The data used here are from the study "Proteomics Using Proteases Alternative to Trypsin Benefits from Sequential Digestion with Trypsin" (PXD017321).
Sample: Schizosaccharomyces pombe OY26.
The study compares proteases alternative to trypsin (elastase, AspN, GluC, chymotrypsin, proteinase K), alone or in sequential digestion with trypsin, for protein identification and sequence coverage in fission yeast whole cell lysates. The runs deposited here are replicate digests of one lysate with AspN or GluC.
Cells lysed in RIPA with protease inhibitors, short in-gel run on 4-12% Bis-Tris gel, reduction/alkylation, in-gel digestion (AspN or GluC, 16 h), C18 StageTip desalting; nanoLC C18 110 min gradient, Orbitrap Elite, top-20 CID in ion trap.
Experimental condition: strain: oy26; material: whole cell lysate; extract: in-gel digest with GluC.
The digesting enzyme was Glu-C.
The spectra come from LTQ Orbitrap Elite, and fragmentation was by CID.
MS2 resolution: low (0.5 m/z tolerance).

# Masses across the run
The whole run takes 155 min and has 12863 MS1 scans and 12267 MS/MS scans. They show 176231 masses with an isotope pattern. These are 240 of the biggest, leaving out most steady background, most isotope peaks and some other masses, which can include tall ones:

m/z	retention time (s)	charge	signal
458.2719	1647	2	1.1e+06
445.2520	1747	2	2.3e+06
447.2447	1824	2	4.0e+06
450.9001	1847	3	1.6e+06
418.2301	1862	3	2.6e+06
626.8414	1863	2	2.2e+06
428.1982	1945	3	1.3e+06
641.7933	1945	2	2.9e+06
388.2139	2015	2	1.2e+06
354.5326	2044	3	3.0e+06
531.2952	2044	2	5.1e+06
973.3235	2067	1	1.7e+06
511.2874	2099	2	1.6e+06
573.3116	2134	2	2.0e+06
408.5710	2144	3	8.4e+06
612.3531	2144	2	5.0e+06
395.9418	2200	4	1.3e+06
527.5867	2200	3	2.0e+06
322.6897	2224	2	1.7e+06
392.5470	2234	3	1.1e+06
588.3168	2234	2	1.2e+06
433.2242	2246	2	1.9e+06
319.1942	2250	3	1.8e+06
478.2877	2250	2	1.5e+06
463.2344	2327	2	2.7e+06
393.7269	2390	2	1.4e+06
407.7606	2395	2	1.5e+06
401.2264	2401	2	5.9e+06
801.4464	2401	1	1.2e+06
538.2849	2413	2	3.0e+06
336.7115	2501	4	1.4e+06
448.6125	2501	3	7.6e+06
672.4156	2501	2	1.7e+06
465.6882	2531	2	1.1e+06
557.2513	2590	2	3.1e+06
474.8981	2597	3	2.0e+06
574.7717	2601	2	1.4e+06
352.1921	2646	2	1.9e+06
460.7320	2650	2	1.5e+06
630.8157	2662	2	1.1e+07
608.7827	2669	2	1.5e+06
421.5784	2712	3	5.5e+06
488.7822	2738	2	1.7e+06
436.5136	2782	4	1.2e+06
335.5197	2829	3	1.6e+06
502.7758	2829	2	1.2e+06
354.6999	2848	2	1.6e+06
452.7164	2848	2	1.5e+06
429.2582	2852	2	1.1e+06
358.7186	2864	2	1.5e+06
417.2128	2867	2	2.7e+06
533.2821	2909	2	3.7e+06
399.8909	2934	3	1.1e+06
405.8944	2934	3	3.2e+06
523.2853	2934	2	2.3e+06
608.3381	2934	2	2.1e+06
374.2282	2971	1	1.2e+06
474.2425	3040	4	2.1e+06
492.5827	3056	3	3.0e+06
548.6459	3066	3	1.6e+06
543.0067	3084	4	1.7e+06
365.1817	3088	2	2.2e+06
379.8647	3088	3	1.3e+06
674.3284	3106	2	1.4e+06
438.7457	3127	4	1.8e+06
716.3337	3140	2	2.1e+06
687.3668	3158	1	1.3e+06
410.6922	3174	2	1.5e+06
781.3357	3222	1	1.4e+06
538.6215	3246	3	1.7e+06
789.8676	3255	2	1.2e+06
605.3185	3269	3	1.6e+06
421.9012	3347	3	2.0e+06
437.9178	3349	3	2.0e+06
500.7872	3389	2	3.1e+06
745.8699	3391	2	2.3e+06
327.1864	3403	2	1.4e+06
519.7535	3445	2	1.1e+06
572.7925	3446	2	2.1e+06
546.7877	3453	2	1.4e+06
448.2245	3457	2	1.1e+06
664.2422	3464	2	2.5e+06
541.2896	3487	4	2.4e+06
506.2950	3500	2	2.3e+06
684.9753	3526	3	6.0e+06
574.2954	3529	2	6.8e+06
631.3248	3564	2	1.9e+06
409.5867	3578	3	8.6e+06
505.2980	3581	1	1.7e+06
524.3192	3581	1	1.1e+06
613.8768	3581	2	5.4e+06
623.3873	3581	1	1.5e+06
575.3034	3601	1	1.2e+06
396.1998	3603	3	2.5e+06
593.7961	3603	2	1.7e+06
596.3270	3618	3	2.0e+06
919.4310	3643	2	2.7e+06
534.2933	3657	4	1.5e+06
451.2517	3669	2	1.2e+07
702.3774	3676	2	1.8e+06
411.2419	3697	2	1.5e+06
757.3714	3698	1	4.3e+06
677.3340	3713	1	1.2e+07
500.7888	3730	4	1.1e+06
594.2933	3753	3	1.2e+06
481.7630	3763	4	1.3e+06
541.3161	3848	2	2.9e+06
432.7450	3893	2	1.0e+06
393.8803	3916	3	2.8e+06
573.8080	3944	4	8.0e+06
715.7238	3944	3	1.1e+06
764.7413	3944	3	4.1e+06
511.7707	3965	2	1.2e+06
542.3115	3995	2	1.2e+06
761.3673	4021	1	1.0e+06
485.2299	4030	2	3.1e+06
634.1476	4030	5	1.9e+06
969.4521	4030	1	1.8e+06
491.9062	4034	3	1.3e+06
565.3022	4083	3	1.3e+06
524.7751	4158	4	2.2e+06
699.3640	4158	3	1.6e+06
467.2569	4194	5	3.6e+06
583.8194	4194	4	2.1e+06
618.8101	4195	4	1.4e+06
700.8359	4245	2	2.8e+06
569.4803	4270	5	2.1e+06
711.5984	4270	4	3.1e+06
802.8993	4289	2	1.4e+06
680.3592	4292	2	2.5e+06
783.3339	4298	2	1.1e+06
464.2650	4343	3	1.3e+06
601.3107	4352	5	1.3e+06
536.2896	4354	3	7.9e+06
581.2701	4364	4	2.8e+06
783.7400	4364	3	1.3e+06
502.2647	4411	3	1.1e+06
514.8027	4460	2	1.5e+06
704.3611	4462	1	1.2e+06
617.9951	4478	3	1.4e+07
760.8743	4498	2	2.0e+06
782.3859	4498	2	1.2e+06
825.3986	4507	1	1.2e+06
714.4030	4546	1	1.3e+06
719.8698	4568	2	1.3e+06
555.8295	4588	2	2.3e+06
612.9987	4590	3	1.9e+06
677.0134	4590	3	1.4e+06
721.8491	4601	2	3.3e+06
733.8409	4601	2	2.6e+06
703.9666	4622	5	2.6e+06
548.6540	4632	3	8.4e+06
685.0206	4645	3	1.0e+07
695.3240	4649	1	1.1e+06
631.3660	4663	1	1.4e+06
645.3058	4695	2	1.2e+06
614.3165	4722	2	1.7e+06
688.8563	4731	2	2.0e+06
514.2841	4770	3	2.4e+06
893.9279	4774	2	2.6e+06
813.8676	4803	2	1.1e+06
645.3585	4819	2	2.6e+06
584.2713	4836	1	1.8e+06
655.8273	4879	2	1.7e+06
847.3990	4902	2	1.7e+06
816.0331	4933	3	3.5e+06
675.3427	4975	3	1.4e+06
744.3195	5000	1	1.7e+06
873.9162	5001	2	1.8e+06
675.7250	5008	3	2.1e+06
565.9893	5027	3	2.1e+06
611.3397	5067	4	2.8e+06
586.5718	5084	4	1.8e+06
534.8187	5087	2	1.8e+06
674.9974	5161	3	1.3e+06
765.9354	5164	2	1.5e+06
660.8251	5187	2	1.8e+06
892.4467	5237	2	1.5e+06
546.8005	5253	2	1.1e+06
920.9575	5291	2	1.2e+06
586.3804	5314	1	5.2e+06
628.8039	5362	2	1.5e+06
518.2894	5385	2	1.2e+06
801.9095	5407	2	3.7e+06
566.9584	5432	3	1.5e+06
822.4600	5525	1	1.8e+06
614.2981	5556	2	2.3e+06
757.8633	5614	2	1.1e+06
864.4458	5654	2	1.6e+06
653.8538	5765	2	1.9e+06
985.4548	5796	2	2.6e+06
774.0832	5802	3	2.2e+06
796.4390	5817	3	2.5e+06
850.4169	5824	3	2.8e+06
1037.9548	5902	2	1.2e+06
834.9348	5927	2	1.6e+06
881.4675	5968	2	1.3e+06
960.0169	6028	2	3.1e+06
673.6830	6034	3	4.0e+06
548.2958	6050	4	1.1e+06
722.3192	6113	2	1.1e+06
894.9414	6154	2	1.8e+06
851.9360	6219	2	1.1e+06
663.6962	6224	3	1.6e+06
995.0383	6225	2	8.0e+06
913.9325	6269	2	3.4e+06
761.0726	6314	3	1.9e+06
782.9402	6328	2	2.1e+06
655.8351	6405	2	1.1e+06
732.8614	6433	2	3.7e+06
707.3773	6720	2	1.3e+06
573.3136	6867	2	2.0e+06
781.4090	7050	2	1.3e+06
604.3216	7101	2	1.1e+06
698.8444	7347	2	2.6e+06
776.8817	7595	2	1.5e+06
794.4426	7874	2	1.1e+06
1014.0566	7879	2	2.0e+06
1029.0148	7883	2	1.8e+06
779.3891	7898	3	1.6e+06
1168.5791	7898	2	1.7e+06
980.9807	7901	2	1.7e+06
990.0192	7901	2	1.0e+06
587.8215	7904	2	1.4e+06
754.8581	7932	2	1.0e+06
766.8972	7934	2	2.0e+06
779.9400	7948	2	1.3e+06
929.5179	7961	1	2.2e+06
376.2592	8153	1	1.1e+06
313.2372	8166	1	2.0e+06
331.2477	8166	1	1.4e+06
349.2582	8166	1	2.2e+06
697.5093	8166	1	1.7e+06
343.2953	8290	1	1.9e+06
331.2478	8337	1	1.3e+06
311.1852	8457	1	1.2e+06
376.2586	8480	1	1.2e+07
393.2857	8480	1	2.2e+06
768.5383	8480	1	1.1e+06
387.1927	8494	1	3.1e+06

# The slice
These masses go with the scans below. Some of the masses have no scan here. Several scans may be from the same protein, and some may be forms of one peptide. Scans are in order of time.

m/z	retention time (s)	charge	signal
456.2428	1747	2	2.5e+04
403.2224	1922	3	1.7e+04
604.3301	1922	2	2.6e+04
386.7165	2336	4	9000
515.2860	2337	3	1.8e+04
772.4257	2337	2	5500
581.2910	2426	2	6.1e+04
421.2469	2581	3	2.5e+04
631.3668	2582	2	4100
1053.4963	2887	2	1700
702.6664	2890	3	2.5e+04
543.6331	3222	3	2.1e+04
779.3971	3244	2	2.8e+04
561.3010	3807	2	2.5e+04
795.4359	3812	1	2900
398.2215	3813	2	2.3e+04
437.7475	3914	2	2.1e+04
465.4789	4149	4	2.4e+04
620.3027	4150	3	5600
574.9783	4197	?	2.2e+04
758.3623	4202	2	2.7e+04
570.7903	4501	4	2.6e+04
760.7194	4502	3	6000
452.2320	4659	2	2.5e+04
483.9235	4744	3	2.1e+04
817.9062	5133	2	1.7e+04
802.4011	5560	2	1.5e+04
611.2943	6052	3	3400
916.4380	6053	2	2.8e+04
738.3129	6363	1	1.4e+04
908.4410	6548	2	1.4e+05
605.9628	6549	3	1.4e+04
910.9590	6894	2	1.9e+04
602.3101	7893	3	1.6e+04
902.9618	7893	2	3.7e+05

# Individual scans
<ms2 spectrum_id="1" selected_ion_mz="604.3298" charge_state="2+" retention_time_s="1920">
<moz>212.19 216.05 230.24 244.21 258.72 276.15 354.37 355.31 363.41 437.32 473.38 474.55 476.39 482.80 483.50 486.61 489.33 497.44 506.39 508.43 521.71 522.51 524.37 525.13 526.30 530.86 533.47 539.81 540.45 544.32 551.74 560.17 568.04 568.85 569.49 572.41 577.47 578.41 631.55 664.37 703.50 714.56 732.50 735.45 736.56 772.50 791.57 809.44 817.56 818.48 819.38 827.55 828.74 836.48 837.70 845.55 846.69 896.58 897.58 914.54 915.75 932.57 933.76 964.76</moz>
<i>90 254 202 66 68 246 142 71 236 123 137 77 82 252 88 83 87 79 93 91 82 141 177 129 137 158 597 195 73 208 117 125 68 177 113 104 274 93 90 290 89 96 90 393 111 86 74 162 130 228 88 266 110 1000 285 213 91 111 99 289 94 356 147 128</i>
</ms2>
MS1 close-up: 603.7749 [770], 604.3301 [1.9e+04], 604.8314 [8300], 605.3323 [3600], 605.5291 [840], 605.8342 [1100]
Likeliest peptide: AATKTASTLSKE [firm]
Source protein: Intracellular protein transport protein uso1 (uso1, Q09857)
Peaks accounted for: b(3) 244.21, y(2) 276.15, b(4)-H2O 354.37, b(5) 473.38, y(4) 476.39, y(9)^2+ 482.80, b(6)-H2O 526.30, y(10)^2+ 533.47, b(6) 544.32, y(11)^2+ 568.85, y(5) 577.47, y(5) iso1 578.41, y(6) 664.37, b(8) 732.50, y(7) 735.45, y(7) iso1 736.56, y(8)-H2O 818.48, y(8)-H2O iso1 819.38, b(9)-H2O 827.55, b(9)-H2O iso1 828.74, y(8) 836.48, b(9) 845.55, b(9) iso1 846.69, b(10)-H2O 914.54, b(10) 932.57, b(10) iso1 933.76

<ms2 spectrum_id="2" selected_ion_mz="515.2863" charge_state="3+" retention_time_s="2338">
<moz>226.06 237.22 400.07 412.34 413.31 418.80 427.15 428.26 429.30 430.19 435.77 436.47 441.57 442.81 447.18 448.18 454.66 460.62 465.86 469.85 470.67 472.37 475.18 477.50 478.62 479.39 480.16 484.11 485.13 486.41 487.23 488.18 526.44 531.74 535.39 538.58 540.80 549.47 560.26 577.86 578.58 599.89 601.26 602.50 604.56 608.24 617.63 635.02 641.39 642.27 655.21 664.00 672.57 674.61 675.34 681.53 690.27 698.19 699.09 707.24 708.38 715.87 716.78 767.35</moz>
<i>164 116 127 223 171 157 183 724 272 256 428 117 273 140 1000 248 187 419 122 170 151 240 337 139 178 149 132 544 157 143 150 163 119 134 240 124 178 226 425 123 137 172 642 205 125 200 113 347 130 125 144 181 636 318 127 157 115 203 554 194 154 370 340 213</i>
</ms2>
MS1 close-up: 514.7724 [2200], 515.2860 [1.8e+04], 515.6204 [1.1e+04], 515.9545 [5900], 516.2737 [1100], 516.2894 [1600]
Likeliest peptide: LSKKALNDNLGNKE [firm]
Source protein: Intracellular protein transport protein uso1 (uso1, Q09857)
Peaks accounted for: b(8)^2+ 435.77, y(4) 447.18, y(4) iso1 448.18, b(10)^2+ 549.47, y(5) 560.26, b(11)^2+ 577.86, y(11)^2+ 608.24, b(12)^2+ 635.02, b(6) 641.39, y(12)^2+ 672.57, y(6) 674.61, b(13)^2+ 699.09, y(13)^2+ 715.87

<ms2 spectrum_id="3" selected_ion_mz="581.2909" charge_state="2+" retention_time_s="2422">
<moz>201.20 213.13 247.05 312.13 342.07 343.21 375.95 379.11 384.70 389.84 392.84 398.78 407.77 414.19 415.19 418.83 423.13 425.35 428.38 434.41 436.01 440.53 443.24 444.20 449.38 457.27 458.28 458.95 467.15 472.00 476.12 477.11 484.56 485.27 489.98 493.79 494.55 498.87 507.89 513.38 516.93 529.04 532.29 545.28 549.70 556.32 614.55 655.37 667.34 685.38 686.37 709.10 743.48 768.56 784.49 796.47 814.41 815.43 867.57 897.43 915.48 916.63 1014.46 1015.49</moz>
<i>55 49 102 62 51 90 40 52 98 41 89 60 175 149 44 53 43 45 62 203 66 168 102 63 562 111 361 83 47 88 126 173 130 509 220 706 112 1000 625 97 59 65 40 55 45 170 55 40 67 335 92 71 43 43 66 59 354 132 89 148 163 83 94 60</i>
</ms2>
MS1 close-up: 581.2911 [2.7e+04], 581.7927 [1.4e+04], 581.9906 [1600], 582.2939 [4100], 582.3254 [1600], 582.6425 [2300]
Likeliest peptide: [+42.0106]-SKRAAEETVE [firm]
Source protein: Ribosome assembly protein rrb1 (rrb1, Q9P783)
Peaks accounted for: y(2) 247.05, b(6)^2+ 343.21, b(7)^2+ 407.77, b(3) 414.19, b(3) iso1 415.19, a(4) 457.27, b(8)^2+ 458.28, y(4) 477.11, b(4) 485.27, b(9)^2+ or y(9)-H2O^2+ 507.89, y(9)^2+ 516.93, b(5) 556.32, b(6)-H2O 667.34, b(6) 685.38, b(6) iso1 686.37, b(7)-H2O 796.47, b(7) 814.41, b(7) iso1 815.43, b(8)-H2O 897.43, b(8) 915.48, b(8) iso1 916.63, b(9) 1014.46

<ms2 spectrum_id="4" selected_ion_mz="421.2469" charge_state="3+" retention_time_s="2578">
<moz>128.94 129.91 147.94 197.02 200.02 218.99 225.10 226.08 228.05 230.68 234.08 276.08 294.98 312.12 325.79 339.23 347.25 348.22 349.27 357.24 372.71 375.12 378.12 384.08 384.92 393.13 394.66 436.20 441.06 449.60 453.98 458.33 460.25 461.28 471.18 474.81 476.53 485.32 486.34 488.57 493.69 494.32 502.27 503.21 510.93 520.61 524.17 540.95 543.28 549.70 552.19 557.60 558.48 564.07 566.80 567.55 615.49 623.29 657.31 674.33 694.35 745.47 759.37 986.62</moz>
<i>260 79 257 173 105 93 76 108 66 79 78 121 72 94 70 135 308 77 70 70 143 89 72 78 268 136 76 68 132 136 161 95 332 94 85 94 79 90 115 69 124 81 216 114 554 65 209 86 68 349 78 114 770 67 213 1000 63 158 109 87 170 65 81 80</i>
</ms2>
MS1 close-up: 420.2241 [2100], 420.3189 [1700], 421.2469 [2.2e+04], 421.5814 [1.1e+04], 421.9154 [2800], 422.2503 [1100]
Likeliest peptide: KINFGNKLAKE [firm]
Source protein: Intracellular protein transport protein uso1 (uso1, Q09857)
Peaks accounted for: y(1) 147.94, y(5)^3+ 197.02, b(2)-NH3 225.10, y(4)^2+ 230.68, y(2) 276.08, b(3)-NH3 339.23, y(3) 347.25, b(7)-NH3^2+ or b(7)-H2O^2+ 393.13, y(8)^2+ 453.98, b(8)^2+ 458.33, y(4) 460.25, y(4) iso1 461.28, b(9)^2+ 493.69, y(9)^2+ 510.93, b(5)-NH3 543.28, y(10)^2+ 567.55, b(6)-NH3 657.31, b(6) 674.33, y(7) 759.37, b(9) 986.62

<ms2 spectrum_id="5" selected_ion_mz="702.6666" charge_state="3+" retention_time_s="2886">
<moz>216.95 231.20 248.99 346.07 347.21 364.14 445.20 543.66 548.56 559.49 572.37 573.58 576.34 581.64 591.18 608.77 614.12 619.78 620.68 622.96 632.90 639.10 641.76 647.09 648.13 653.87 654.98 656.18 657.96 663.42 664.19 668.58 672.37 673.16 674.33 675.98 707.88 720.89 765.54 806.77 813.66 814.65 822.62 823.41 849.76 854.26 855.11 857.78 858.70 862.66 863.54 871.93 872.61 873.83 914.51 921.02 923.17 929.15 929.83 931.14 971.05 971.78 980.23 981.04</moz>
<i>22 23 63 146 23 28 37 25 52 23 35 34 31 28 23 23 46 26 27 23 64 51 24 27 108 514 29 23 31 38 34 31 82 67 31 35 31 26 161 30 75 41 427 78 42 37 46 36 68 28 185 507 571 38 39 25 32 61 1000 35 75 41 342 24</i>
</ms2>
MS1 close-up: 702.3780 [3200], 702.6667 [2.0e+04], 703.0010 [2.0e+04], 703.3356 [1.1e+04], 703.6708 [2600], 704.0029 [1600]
Likeliest peptide: FNSKNGPGQRGTVADNVDTE [firm]
Source protein: Ribosome assembly protein rrb1 (rrb1, Q9P783)
Peaks accounted for: y(2) 248.99, y(3)-H2O 346.07, y(3) 364.14, y(4)-H2O 445.20, b(5) 591.18, y(19)^3+ or b(19)^3+ 653.87, b(13)^2+ or y(13)-H2O^2+ 672.37, b(15)^2+ 765.54, b(16)^2+ 822.62, b(17)^2+ 871.93, b(18)^2+ 929.83, y(19)^2+ or b(19)^2+ 980.23

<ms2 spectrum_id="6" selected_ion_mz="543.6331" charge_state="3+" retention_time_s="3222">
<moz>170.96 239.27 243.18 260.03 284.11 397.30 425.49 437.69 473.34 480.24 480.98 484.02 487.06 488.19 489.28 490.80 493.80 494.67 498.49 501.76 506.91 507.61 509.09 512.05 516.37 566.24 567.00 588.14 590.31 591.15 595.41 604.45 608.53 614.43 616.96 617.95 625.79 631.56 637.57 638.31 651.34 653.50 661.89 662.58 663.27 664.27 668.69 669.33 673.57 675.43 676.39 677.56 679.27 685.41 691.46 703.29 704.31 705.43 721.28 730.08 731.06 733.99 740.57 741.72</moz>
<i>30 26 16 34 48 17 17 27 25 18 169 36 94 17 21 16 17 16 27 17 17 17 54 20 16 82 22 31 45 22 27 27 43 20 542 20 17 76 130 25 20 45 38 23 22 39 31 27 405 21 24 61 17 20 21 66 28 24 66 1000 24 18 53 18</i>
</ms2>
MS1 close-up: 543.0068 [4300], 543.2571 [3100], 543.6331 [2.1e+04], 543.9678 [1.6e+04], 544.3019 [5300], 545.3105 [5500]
Likeliest peptide: AVLLTDAAPSQKKGTE [firm]
Source protein: Protein IMPACT homolog (yih1, O13997)
Peaks accounted for: b(2) 170.96, b(3) 284.11, y(8)^2+ 437.69, y(9)^2+ 473.34, y(14)-H2O^3+ 480.98, y(14)^3+ 487.06, y(11)^2+ 566.24, y(12)^2+ 616.96, y(13)^2+ 673.57, y(14)^2+ 730.08

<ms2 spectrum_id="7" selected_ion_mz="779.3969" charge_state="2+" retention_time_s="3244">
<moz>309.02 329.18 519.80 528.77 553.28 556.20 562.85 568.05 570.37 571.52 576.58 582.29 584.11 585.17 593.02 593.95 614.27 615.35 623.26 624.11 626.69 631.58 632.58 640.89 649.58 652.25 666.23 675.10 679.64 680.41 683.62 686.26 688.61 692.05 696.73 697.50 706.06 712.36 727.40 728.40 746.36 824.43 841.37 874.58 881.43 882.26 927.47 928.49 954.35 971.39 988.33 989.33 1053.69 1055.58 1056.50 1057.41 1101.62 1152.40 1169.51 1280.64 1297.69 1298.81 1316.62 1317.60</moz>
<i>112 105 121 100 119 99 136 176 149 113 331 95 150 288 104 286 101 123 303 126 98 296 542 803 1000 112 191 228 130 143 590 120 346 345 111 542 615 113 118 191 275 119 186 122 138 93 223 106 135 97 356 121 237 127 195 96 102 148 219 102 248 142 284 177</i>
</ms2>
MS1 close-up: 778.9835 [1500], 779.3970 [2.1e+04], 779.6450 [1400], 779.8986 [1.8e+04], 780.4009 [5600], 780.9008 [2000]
Likeliest peptide: LQSQLNQDKNQIE [firm]
Source protein: Intracellular protein transport protein uso1 (uso1, Q09857)
Peaks accounted for: b(3) 329.18, b(5)-NH3 553.28, b(5) 570.37, y(5)-NH3 614.27, y(10)^2+ 615.35, b(11)^2+ 649.58, b(12)^2+ 706.06, y(6) 746.36, b(8) 927.47, b(8) iso1 928.49, y(8) 988.33, y(8) iso1 989.33, b(9) 1055.58, y(9) 1101.62, b(10) 1169.51, b(11)-NH3 1280.64, b(11) 1297.69, b(11) iso1 1298.81, y(11) 1316.62, y(11) iso1 1317.60

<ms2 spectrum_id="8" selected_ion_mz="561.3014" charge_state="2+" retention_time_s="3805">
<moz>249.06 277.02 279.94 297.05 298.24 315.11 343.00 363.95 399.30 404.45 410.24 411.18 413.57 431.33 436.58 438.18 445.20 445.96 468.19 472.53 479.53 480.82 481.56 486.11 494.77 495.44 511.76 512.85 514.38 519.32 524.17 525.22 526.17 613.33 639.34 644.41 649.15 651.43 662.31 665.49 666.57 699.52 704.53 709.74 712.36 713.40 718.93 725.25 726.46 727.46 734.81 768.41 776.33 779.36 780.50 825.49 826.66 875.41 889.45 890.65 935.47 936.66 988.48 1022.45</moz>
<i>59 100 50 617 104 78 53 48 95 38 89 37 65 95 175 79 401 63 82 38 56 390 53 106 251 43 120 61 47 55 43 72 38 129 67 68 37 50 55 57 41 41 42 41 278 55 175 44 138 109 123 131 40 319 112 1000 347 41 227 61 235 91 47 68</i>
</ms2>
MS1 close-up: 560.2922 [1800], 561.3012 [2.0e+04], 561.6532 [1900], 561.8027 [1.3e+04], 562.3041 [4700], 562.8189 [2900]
Likeliest peptide: none found

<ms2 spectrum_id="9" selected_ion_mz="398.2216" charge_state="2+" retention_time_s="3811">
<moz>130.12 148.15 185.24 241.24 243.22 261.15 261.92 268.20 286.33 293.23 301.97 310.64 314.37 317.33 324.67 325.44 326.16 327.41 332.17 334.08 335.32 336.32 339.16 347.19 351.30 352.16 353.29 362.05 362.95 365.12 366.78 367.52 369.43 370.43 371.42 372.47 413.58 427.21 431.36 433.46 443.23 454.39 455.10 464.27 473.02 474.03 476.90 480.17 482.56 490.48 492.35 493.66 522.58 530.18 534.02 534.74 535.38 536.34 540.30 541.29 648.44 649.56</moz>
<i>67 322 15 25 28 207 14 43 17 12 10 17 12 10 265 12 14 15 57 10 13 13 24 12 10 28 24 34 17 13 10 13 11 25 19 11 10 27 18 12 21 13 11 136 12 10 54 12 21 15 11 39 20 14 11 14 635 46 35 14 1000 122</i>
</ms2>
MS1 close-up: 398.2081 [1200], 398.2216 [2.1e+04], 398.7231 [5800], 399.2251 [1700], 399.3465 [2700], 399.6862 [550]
Likeliest peptide: HGGLVALE [good]
Source protein: Putative phosphoserine aminotransferase (SPAC1F12.07, Q10349)
Peaks accounted for: y(1)-H2O 130.12, y(1) 148.15, y(2)-H2O 243.22, y(2) 261.15, b(7)^2+ 324.67, y(3) 332.17, b(5) 464.27, b(6) 535.38, b(6) iso1 536.34, b(7) 648.44, b(7) iso1 649.56

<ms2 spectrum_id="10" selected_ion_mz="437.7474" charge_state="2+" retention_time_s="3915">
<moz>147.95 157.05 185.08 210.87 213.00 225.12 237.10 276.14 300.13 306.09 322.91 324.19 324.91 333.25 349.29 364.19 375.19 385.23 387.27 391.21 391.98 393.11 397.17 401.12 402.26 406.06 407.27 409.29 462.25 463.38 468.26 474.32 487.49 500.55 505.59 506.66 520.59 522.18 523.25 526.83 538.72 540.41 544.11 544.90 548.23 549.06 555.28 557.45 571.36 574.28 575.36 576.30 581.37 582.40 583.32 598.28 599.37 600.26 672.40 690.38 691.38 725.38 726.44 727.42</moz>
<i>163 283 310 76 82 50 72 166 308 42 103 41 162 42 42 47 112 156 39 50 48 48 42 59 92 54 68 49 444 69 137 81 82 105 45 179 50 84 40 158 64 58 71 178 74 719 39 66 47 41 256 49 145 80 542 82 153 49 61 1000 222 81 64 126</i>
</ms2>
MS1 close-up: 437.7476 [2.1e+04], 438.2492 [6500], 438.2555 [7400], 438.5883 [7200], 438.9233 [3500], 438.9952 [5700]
Likeliest peptide: ALDLSVKE [firm]
Source protein: Intracellular protein transport protein uso1 (uso1, Q09857)
Peaks accounted for: y(1) 147.95, a(2) 157.05, b(2) 185.08, y(2) 276.14, b(3) 300.13, y(3) 375.19, a(4) 385.23, y(7)^2+ 402.26, y(4) 462.25, y(4) iso1 463.38, a(6) 571.36, y(5) 575.36, y(5) iso1 576.30, b(6)-H2O 581.37, b(6) 599.37, b(6) iso1 600.26, y(6)-H2O 672.40, y(6) 690.38, y(6) iso1 691.38, b(7) 727.42

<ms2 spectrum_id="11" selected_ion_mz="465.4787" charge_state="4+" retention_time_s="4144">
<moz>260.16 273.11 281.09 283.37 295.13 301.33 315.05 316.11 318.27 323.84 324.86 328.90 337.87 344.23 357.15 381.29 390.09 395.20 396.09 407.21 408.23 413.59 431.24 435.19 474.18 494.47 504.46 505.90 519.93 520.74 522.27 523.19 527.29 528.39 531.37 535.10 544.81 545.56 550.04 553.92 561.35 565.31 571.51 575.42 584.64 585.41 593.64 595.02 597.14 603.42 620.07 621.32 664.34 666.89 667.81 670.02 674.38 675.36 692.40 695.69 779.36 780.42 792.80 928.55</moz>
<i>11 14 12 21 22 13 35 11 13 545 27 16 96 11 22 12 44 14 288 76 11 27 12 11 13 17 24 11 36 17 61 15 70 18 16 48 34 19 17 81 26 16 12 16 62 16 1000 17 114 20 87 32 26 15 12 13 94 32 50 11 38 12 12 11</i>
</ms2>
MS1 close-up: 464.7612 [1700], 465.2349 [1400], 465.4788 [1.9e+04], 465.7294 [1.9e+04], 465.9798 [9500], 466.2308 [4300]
Likeliest peptide: AERLGFPC[+57.0215]HVAVDMKE [firm]
Source protein: Putative phosphoserine aminotransferase (SPAC1F12.07, Q10349)
Peaks accounted for: b(6)^2+ 337.87, b(3) 357.15, y(10)^3+ or y(7)^2+ 396.09, y(3) 407.21, y(3) iso1 408.23, y(4) 522.27, y(4) iso1 523.19, b(5) 527.29, b(5) iso1 528.39, y(9)^2+ 544.81, y(14)^3+ 553.92, y(10)^2+ 593.64, b(11)^2+ 620.07, b(6) 674.38, y(6) 692.40

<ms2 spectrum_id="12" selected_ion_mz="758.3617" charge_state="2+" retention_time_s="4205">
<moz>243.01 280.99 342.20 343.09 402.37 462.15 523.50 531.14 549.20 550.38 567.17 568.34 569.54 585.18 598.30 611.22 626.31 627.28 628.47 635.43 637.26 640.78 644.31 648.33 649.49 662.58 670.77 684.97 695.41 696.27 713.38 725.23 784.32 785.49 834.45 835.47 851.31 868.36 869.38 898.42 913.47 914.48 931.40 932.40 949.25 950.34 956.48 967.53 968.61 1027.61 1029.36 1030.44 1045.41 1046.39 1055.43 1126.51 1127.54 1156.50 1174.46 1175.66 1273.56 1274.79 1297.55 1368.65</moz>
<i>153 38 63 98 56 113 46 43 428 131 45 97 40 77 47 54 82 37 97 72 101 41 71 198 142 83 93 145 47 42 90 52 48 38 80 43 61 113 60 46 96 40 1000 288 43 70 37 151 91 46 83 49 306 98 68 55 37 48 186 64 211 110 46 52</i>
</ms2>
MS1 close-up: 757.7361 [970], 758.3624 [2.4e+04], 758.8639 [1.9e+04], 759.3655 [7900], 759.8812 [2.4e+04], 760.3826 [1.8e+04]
Likeliest peptide: IEVENPADVSKDAE [firm]
Source protein: Ribosomal protein arginine N-methyltransferase rmt3 (rmt3, O13648)
Peaks accounted for: b(2) 243.01, b(3) 342.20, y(4) 462.15, y(5)-H2O 531.14, y(5) 549.20, y(5) iso1 550.38, b(5)-H2O 567.17, b(5)-NH3 568.34, b(5) 585.18, y(12)-H2O^2+ 628.47, y(12)^2+ 637.26, y(6) 648.33, b(13)^2+ 684.97, y(8) 834.45, y(8) iso1 835.47, b(8)-NH3 851.31, b(8) 868.36, b(8) iso1 869.38, y(9)-H2O 913.47, y(9)-H2O iso1 914.48, y(9) 931.40, y(9) iso1 932.40, b(9)-NH3 950.34, b(9) 967.53, b(9) iso1 968.61, y(10) 1045.41, y(10) iso1 1046.39, y(11)-H2O 1156.50, y(11) 1174.46, y(11) iso1 1175.66, y(12) 1273.56, b(12) 1297.55, b(13) 1368.65

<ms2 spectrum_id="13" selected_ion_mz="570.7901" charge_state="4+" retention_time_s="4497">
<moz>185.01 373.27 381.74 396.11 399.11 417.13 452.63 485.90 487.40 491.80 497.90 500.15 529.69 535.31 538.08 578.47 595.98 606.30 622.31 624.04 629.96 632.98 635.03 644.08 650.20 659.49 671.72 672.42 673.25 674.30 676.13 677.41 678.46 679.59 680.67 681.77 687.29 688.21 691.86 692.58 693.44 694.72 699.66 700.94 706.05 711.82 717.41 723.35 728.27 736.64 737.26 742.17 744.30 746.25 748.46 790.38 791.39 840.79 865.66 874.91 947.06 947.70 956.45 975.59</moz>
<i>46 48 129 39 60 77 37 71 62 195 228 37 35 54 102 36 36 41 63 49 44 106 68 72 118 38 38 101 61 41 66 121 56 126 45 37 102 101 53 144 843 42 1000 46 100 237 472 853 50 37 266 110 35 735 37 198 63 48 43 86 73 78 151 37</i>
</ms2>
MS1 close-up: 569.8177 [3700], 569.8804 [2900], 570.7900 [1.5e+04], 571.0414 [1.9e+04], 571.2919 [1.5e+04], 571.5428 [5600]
Likeliest peptide: LAGKYGSLPEDKDLKFTPDGE [firm]
Source protein: Putative phosphoserine aminotransferase (SPAC1F12.07, Q10349)
Peaks accounted for: b(2) 185.01, y(4)-H2O 399.11, y(4) 417.13, y(13)^3+ 497.90, y(11)^2+ 632.98, b(7) 677.41, b(7) iso1 678.46, y(19)^3+ 699.66, b(20)^3+ 711.82, y(20)^3+ 723.35, y(13)^2+ 746.25, b(8) 790.38, b(8) iso1 791.39, y(16)^2+ 874.91, y(17)^2+ 956.45

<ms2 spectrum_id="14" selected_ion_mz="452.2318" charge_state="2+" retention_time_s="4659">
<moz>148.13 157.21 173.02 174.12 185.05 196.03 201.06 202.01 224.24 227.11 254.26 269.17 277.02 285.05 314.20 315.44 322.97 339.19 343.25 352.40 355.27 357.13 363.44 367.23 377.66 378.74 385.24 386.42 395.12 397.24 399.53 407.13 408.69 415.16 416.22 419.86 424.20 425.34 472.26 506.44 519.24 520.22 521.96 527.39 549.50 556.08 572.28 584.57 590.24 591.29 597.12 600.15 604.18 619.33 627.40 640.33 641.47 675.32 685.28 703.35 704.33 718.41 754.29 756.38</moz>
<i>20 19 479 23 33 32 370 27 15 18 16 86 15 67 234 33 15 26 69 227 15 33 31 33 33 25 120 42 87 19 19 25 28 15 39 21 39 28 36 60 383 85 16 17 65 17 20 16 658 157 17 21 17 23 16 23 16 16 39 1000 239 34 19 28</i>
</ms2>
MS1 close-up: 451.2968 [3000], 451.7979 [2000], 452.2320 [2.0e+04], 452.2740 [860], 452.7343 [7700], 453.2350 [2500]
Likeliest peptide: SLLASFHE [firm]
Source protein: Ribosome assembly protein rrb1 (rrb1, Q9P783)
Peaks accounted for: y(1) 148.13, a(2) 173.02, b(2) 201.06, y(2) 285.05, b(3) 314.20, y(6)^2+ 352.40, b(4)-H2O 367.23, b(4) 385.24, b(4) iso1 386.42, y(7)^2+ 408.69, b(5) 472.26, y(4) 519.24, y(4) iso1 520.22, y(5)-H2O 572.28, y(5) 590.24, y(5) iso1 591.29, b(6) 619.33, y(6)-H2O 685.28, y(6) 703.35, y(6) iso1 704.33, b(7) 756.38

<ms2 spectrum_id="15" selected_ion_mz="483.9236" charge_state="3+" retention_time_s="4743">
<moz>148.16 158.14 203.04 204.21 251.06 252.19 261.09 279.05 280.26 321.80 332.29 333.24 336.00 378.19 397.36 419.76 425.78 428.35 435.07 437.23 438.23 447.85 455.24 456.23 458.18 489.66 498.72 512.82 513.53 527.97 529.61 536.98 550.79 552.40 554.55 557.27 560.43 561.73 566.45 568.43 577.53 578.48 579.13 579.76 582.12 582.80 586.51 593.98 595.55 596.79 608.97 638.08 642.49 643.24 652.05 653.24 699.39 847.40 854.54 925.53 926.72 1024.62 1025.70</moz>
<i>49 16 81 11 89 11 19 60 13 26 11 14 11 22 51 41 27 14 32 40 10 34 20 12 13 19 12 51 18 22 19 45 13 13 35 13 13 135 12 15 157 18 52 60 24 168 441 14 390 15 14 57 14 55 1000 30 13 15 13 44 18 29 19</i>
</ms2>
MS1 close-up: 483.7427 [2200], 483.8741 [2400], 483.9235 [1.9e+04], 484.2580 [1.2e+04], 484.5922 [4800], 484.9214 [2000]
Likeliest peptide: FMVAKRPFPDLE [firm]
Source protein: ATP-dependent helicase fft3 (fft3, O42861)
Peaks accounted for: y(1) 148.16, a(2) 251.06, b(2) 279.05, b(3) 378.19, y(7)^2+ 437.23, y(4)-H2O 455.24, y(9)-H2O^2+ 527.97, y(9)^2+ 536.98, b(5) or y(10)-H2O^2+ 577.53, y(10)^2+ 586.51, b(10)^2+ 595.55, y(11)^2+ or b(11)^2+ 652.05

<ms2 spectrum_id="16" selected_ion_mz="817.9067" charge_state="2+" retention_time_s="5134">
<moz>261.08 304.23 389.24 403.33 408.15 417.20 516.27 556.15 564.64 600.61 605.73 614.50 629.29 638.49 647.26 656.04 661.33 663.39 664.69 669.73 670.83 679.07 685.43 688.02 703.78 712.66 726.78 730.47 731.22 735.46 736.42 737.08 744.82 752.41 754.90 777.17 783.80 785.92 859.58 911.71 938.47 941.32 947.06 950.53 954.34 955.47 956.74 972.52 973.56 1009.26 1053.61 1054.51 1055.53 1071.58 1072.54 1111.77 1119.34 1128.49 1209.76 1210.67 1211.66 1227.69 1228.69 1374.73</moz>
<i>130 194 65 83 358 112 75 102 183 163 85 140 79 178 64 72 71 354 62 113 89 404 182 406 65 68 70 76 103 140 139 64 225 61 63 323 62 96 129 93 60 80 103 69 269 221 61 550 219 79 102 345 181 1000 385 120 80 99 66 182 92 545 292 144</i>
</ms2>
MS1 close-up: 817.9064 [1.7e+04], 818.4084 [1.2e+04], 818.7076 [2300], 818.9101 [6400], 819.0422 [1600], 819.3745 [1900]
Likeliest peptide: no reliable match

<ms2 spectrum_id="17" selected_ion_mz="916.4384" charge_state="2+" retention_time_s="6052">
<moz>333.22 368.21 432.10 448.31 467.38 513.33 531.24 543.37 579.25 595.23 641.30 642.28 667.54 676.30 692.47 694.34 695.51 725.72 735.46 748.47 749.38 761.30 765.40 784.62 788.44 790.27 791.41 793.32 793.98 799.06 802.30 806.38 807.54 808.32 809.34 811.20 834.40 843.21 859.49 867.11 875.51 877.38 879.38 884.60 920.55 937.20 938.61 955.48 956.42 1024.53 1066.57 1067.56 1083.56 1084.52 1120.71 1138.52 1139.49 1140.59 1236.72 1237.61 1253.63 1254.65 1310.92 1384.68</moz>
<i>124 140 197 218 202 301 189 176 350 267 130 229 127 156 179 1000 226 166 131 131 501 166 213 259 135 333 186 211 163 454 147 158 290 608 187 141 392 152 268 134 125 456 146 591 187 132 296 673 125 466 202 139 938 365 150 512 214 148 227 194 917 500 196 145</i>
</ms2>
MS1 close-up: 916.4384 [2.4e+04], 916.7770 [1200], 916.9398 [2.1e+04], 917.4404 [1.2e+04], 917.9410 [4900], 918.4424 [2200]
Likeliest peptide: FGKDFVNFQGLGM[+15.9949]GVAE [firm]
Source protein: Putative phosphoserine aminotransferase (SPAC1F12.07, Q10349)
Peaks accounted for: b(3) 333.22, b(4) 448.31, y(6) 579.25, b(5) 595.23, b(6)-H2O 676.30, y(7) 692.47, b(6) 694.34, b(6) iso1 695.51, y(8) 749.38, b(15)^2+ 807.54, b(7) 808.32, b(7) iso1 809.34, y(9) 877.38, b(8) 955.48, b(8) iso1 956.42, y(10) 1024.53, b(9)-NH3 1066.57, b(9)-NH3 iso1 1067.56, b(9) 1083.56, b(9) iso1 1084.52, y(11) 1138.52, y(11) iso1 1139.49, y(12) 1237.61, b(11) 1253.63, b(11) iso1 1254.65, y(13) 1384.68

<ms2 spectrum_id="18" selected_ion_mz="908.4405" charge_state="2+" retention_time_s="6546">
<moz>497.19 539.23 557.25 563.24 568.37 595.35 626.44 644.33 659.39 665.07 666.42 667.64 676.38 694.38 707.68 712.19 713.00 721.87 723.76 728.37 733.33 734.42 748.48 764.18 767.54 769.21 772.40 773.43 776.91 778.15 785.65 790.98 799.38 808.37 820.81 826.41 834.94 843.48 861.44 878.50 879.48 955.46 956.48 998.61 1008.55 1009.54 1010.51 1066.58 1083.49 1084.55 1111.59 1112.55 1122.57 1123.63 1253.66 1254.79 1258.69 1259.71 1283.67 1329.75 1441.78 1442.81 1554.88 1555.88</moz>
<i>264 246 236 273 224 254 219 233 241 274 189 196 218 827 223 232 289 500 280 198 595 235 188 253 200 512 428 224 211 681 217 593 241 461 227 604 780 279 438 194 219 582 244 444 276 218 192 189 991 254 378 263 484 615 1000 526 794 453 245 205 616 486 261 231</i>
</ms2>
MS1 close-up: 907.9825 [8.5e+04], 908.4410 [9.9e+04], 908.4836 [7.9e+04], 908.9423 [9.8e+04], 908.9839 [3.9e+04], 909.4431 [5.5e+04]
Relative to scan 17, the neutral mass is about 16.00 Da lighter. The peaks in common include that scan's b(5), b(6), b(7), b(8), b(9) and b(11). Shifted by that mass, divided by the ion's charge: scan 17's b(15)^2+ to 799.38, y(6) to 563.24, y(8) to 733.33, y(9) to 861.44, y(10) to 1008.55.
Likeliest peptide: FGKDFVNFQGLGMGVAE [firm]
Source protein: Putative phosphoserine aminotransferase (SPAC1F12.07, Q10349)
Peaks accounted for: y(6) 563.24, b(5) 595.35, a(6) 666.42, y(7) or b(6)-H2O 676.38, b(6) 694.38, y(8) 733.33, y(8) iso1 734.42, b(15)^2+ 799.38, b(7) 808.37, y(16)^2+ or b(16)^2+ 834.94, y(9)-H2O 843.48, y(9) 861.44, b(8) 955.46, b(8) iso1 956.48, y(10) 1008.55, y(10) iso1 1009.54, b(9)-NH3 1066.58, b(9) 1083.49, b(9) iso1 1084.55, y(11) 1122.57, b(11) 1253.66, b(11) iso1 1254.79, b(13) 1441.78, b(13) iso1 1442.81

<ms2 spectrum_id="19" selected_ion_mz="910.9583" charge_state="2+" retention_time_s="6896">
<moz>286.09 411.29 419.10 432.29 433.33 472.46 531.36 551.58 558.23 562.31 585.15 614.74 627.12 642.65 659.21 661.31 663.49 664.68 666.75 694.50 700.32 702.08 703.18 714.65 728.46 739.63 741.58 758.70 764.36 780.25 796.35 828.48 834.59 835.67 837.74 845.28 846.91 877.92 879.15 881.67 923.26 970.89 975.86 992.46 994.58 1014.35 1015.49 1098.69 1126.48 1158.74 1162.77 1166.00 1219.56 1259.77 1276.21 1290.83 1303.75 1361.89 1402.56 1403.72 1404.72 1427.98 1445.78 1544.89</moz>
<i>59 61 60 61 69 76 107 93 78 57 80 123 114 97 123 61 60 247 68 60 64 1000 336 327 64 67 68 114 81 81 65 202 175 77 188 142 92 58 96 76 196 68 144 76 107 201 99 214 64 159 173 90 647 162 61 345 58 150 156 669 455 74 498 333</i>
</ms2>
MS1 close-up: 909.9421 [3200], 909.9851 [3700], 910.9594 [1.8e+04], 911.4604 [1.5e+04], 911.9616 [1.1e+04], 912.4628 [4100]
Likeliest peptide: VVNFAAGPAAM[+15.9949]ITSVVEE [firm]
Source protein: Putative phosphoserine aminotransferase (SPAC1F12.07, Q10349)
Peaks accounted for: a(4) 432.29, b(5) 531.36, y(5) 562.31, b(7) 659.21, y(6) 663.49, a(8) 728.46, b(8)-NH3 739.63, b(10)-NH3 881.67, y(8) 923.26, y(9) 994.58, b(12) 1158.74, y(11) 1162.77, y(12) 1219.56, b(13) 1259.77, y(13) 1290.83, y(14) 1361.89, b(15)-H2O 1427.98, b(15) 1445.78, b(16) 1544.89

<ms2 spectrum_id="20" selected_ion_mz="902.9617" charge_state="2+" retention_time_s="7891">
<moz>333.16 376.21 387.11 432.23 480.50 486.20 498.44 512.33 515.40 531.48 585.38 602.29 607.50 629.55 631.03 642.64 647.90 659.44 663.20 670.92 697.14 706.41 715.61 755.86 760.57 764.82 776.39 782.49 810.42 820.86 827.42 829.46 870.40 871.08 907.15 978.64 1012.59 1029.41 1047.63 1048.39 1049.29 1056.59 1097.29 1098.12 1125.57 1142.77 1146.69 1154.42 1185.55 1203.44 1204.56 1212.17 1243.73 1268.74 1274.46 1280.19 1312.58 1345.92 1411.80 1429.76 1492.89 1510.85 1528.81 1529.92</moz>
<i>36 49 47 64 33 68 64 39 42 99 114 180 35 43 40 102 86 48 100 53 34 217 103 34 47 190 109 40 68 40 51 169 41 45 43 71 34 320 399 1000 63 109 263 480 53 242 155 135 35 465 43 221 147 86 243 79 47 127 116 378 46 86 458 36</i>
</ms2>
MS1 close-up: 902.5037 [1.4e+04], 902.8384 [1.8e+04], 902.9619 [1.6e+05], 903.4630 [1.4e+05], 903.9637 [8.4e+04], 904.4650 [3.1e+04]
Compared with scan 19, this peptide measures about 15.99 Da lighter. Recurring here: scan 19's b(5), b(7) and y(6). Shifted by that mass: that scan's b(12) to 1142.77, b(13) to 1243.73, b(15) to 1429.76, b(16) to 1528.81, y(9) to 978.64.
Likeliest peptide: VVNFAAGPAAMITSVVEE [firm]
Source protein: Putative phosphoserine aminotransferase (SPAC1F12.07, Q10349)
Peaks accounted for: y(3) 376.21, a(4) 432.23, b(5) 531.48, b(6)-NH3 585.38, b(6) 602.29, b(7) 659.44, y(6) 663.20, y(7) 776.39, b(9)-NH3 810.42, b(9) 827.42, a(10) 870.40, y(9) 978.64, b(11)-NH3 1012.59, b(11) 1029.41, b(12)-NH3 1125.57, b(12) 1142.77, y(11) 1146.69, y(12)-H2O 1185.55, y(12) 1203.44, y(12) iso1 1204.56, b(13) 1243.73, y(13) 1274.46, b(14)-H2O 1312.58, y(14) 1345.92, b(15)-H2O 1411.80, b(15) 1429.76, y(15) 1492.89, b(16)-H2O 1510.85, b(16) 1528.81, b(16) iso1 1529.92

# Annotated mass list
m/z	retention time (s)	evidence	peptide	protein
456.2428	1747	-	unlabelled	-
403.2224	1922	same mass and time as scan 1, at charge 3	AATKTASTLSKE	uso1
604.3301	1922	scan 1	AATKTASTLSKE	uso1
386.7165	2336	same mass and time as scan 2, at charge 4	LSKKALNDNLGNKE	uso1
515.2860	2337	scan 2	LSKKALNDNLGNKE	uso1
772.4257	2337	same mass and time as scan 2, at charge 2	LSKKALNDNLGNKE	uso1
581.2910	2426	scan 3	[+42.0106]-SKRAAEETVE	rrb1
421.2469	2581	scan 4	KINFGNKLAKE	uso1
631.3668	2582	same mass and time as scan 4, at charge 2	KINFGNKLAKE	uso1
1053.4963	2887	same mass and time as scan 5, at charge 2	FNSKNGPGQRGTVADNVDTE	rrb1
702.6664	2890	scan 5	FNSKNGPGQRGTVADNVDTE	rrb1
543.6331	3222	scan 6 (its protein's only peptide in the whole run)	AVLLTDAAPSQKKGTE	yih1 (rests on one peptide)
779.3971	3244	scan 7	LQSQLNQDKNQIE	uso1
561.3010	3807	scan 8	unlabelled	-
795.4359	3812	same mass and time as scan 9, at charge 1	HGGLVALE	SPAC1F12.07
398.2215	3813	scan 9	HGGLVALE	SPAC1F12.07
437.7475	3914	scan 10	ALDLSVKE	uso1
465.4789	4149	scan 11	AERLGFPC[+57.0215]HVAVDMKE	SPAC1F12.07
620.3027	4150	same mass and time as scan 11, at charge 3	AERLGFPC[+57.0215]HVAVDMKE	SPAC1F12.07
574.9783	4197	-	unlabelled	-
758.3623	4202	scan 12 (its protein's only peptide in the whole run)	IEVENPADVSKDAE	rmt3 (rests on one peptide)
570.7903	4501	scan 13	LAGKYGSLPEDKDLKFTPDGE	SPAC1F12.07
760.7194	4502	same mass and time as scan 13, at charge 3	LAGKYGSLPEDKDLKFTPDGE	SPAC1F12.07
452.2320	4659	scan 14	SLLASFHE	rrb1
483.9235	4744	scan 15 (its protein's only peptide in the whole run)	FMVAKRPFPDLE	fft3 (rests on one peptide)
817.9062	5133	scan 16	unlabelled	-
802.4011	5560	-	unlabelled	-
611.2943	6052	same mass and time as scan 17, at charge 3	FGKDFVNFQGLGM[+15.9949]GVAE	SPAC1F12.07
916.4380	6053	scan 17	FGKDFVNFQGLGM[+15.9949]GVAE	SPAC1F12.07
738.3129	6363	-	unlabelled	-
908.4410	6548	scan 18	FGKDFVNFQGLGMGVAE	SPAC1F12.07
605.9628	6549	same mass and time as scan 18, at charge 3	FGKDFVNFQGLGMGVAE	SPAC1F12.07
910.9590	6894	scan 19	VVNFAAGPAAM[+15.9949]ITSVVEE	SPAC1F12.07
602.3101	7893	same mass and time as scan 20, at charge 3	VVNFAAGPAAMITSVVEE	SPAC1F12.07
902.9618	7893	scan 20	VVNFAAGPAAMITSVVEE	SPAC1F12.07

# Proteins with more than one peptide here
- Scans 1, 2, 4, 7 and 10: 5 peptides of Intracellular protein transport protein uso1 (uso1, Q09857). These scans cover residues 649-656, 813-826, 846-858, 898-908 and 922-933 of its 1067 residues.
- Scans 3, 5 and 14: 3 peptides of Ribosome assembly protein rrb1 (rrb1, Q9P783). These scans cover residues 2-31 and 201-208 of its 480 residues.
- Scans 9, 11, 13, 17, 18, 19 and 20: 5 peptides of Putative phosphoserine aminotransferase (SPAC1F12.07, Q10349). These scans cover residues 7-41, 122-158 and 285-292 of its 389 residues.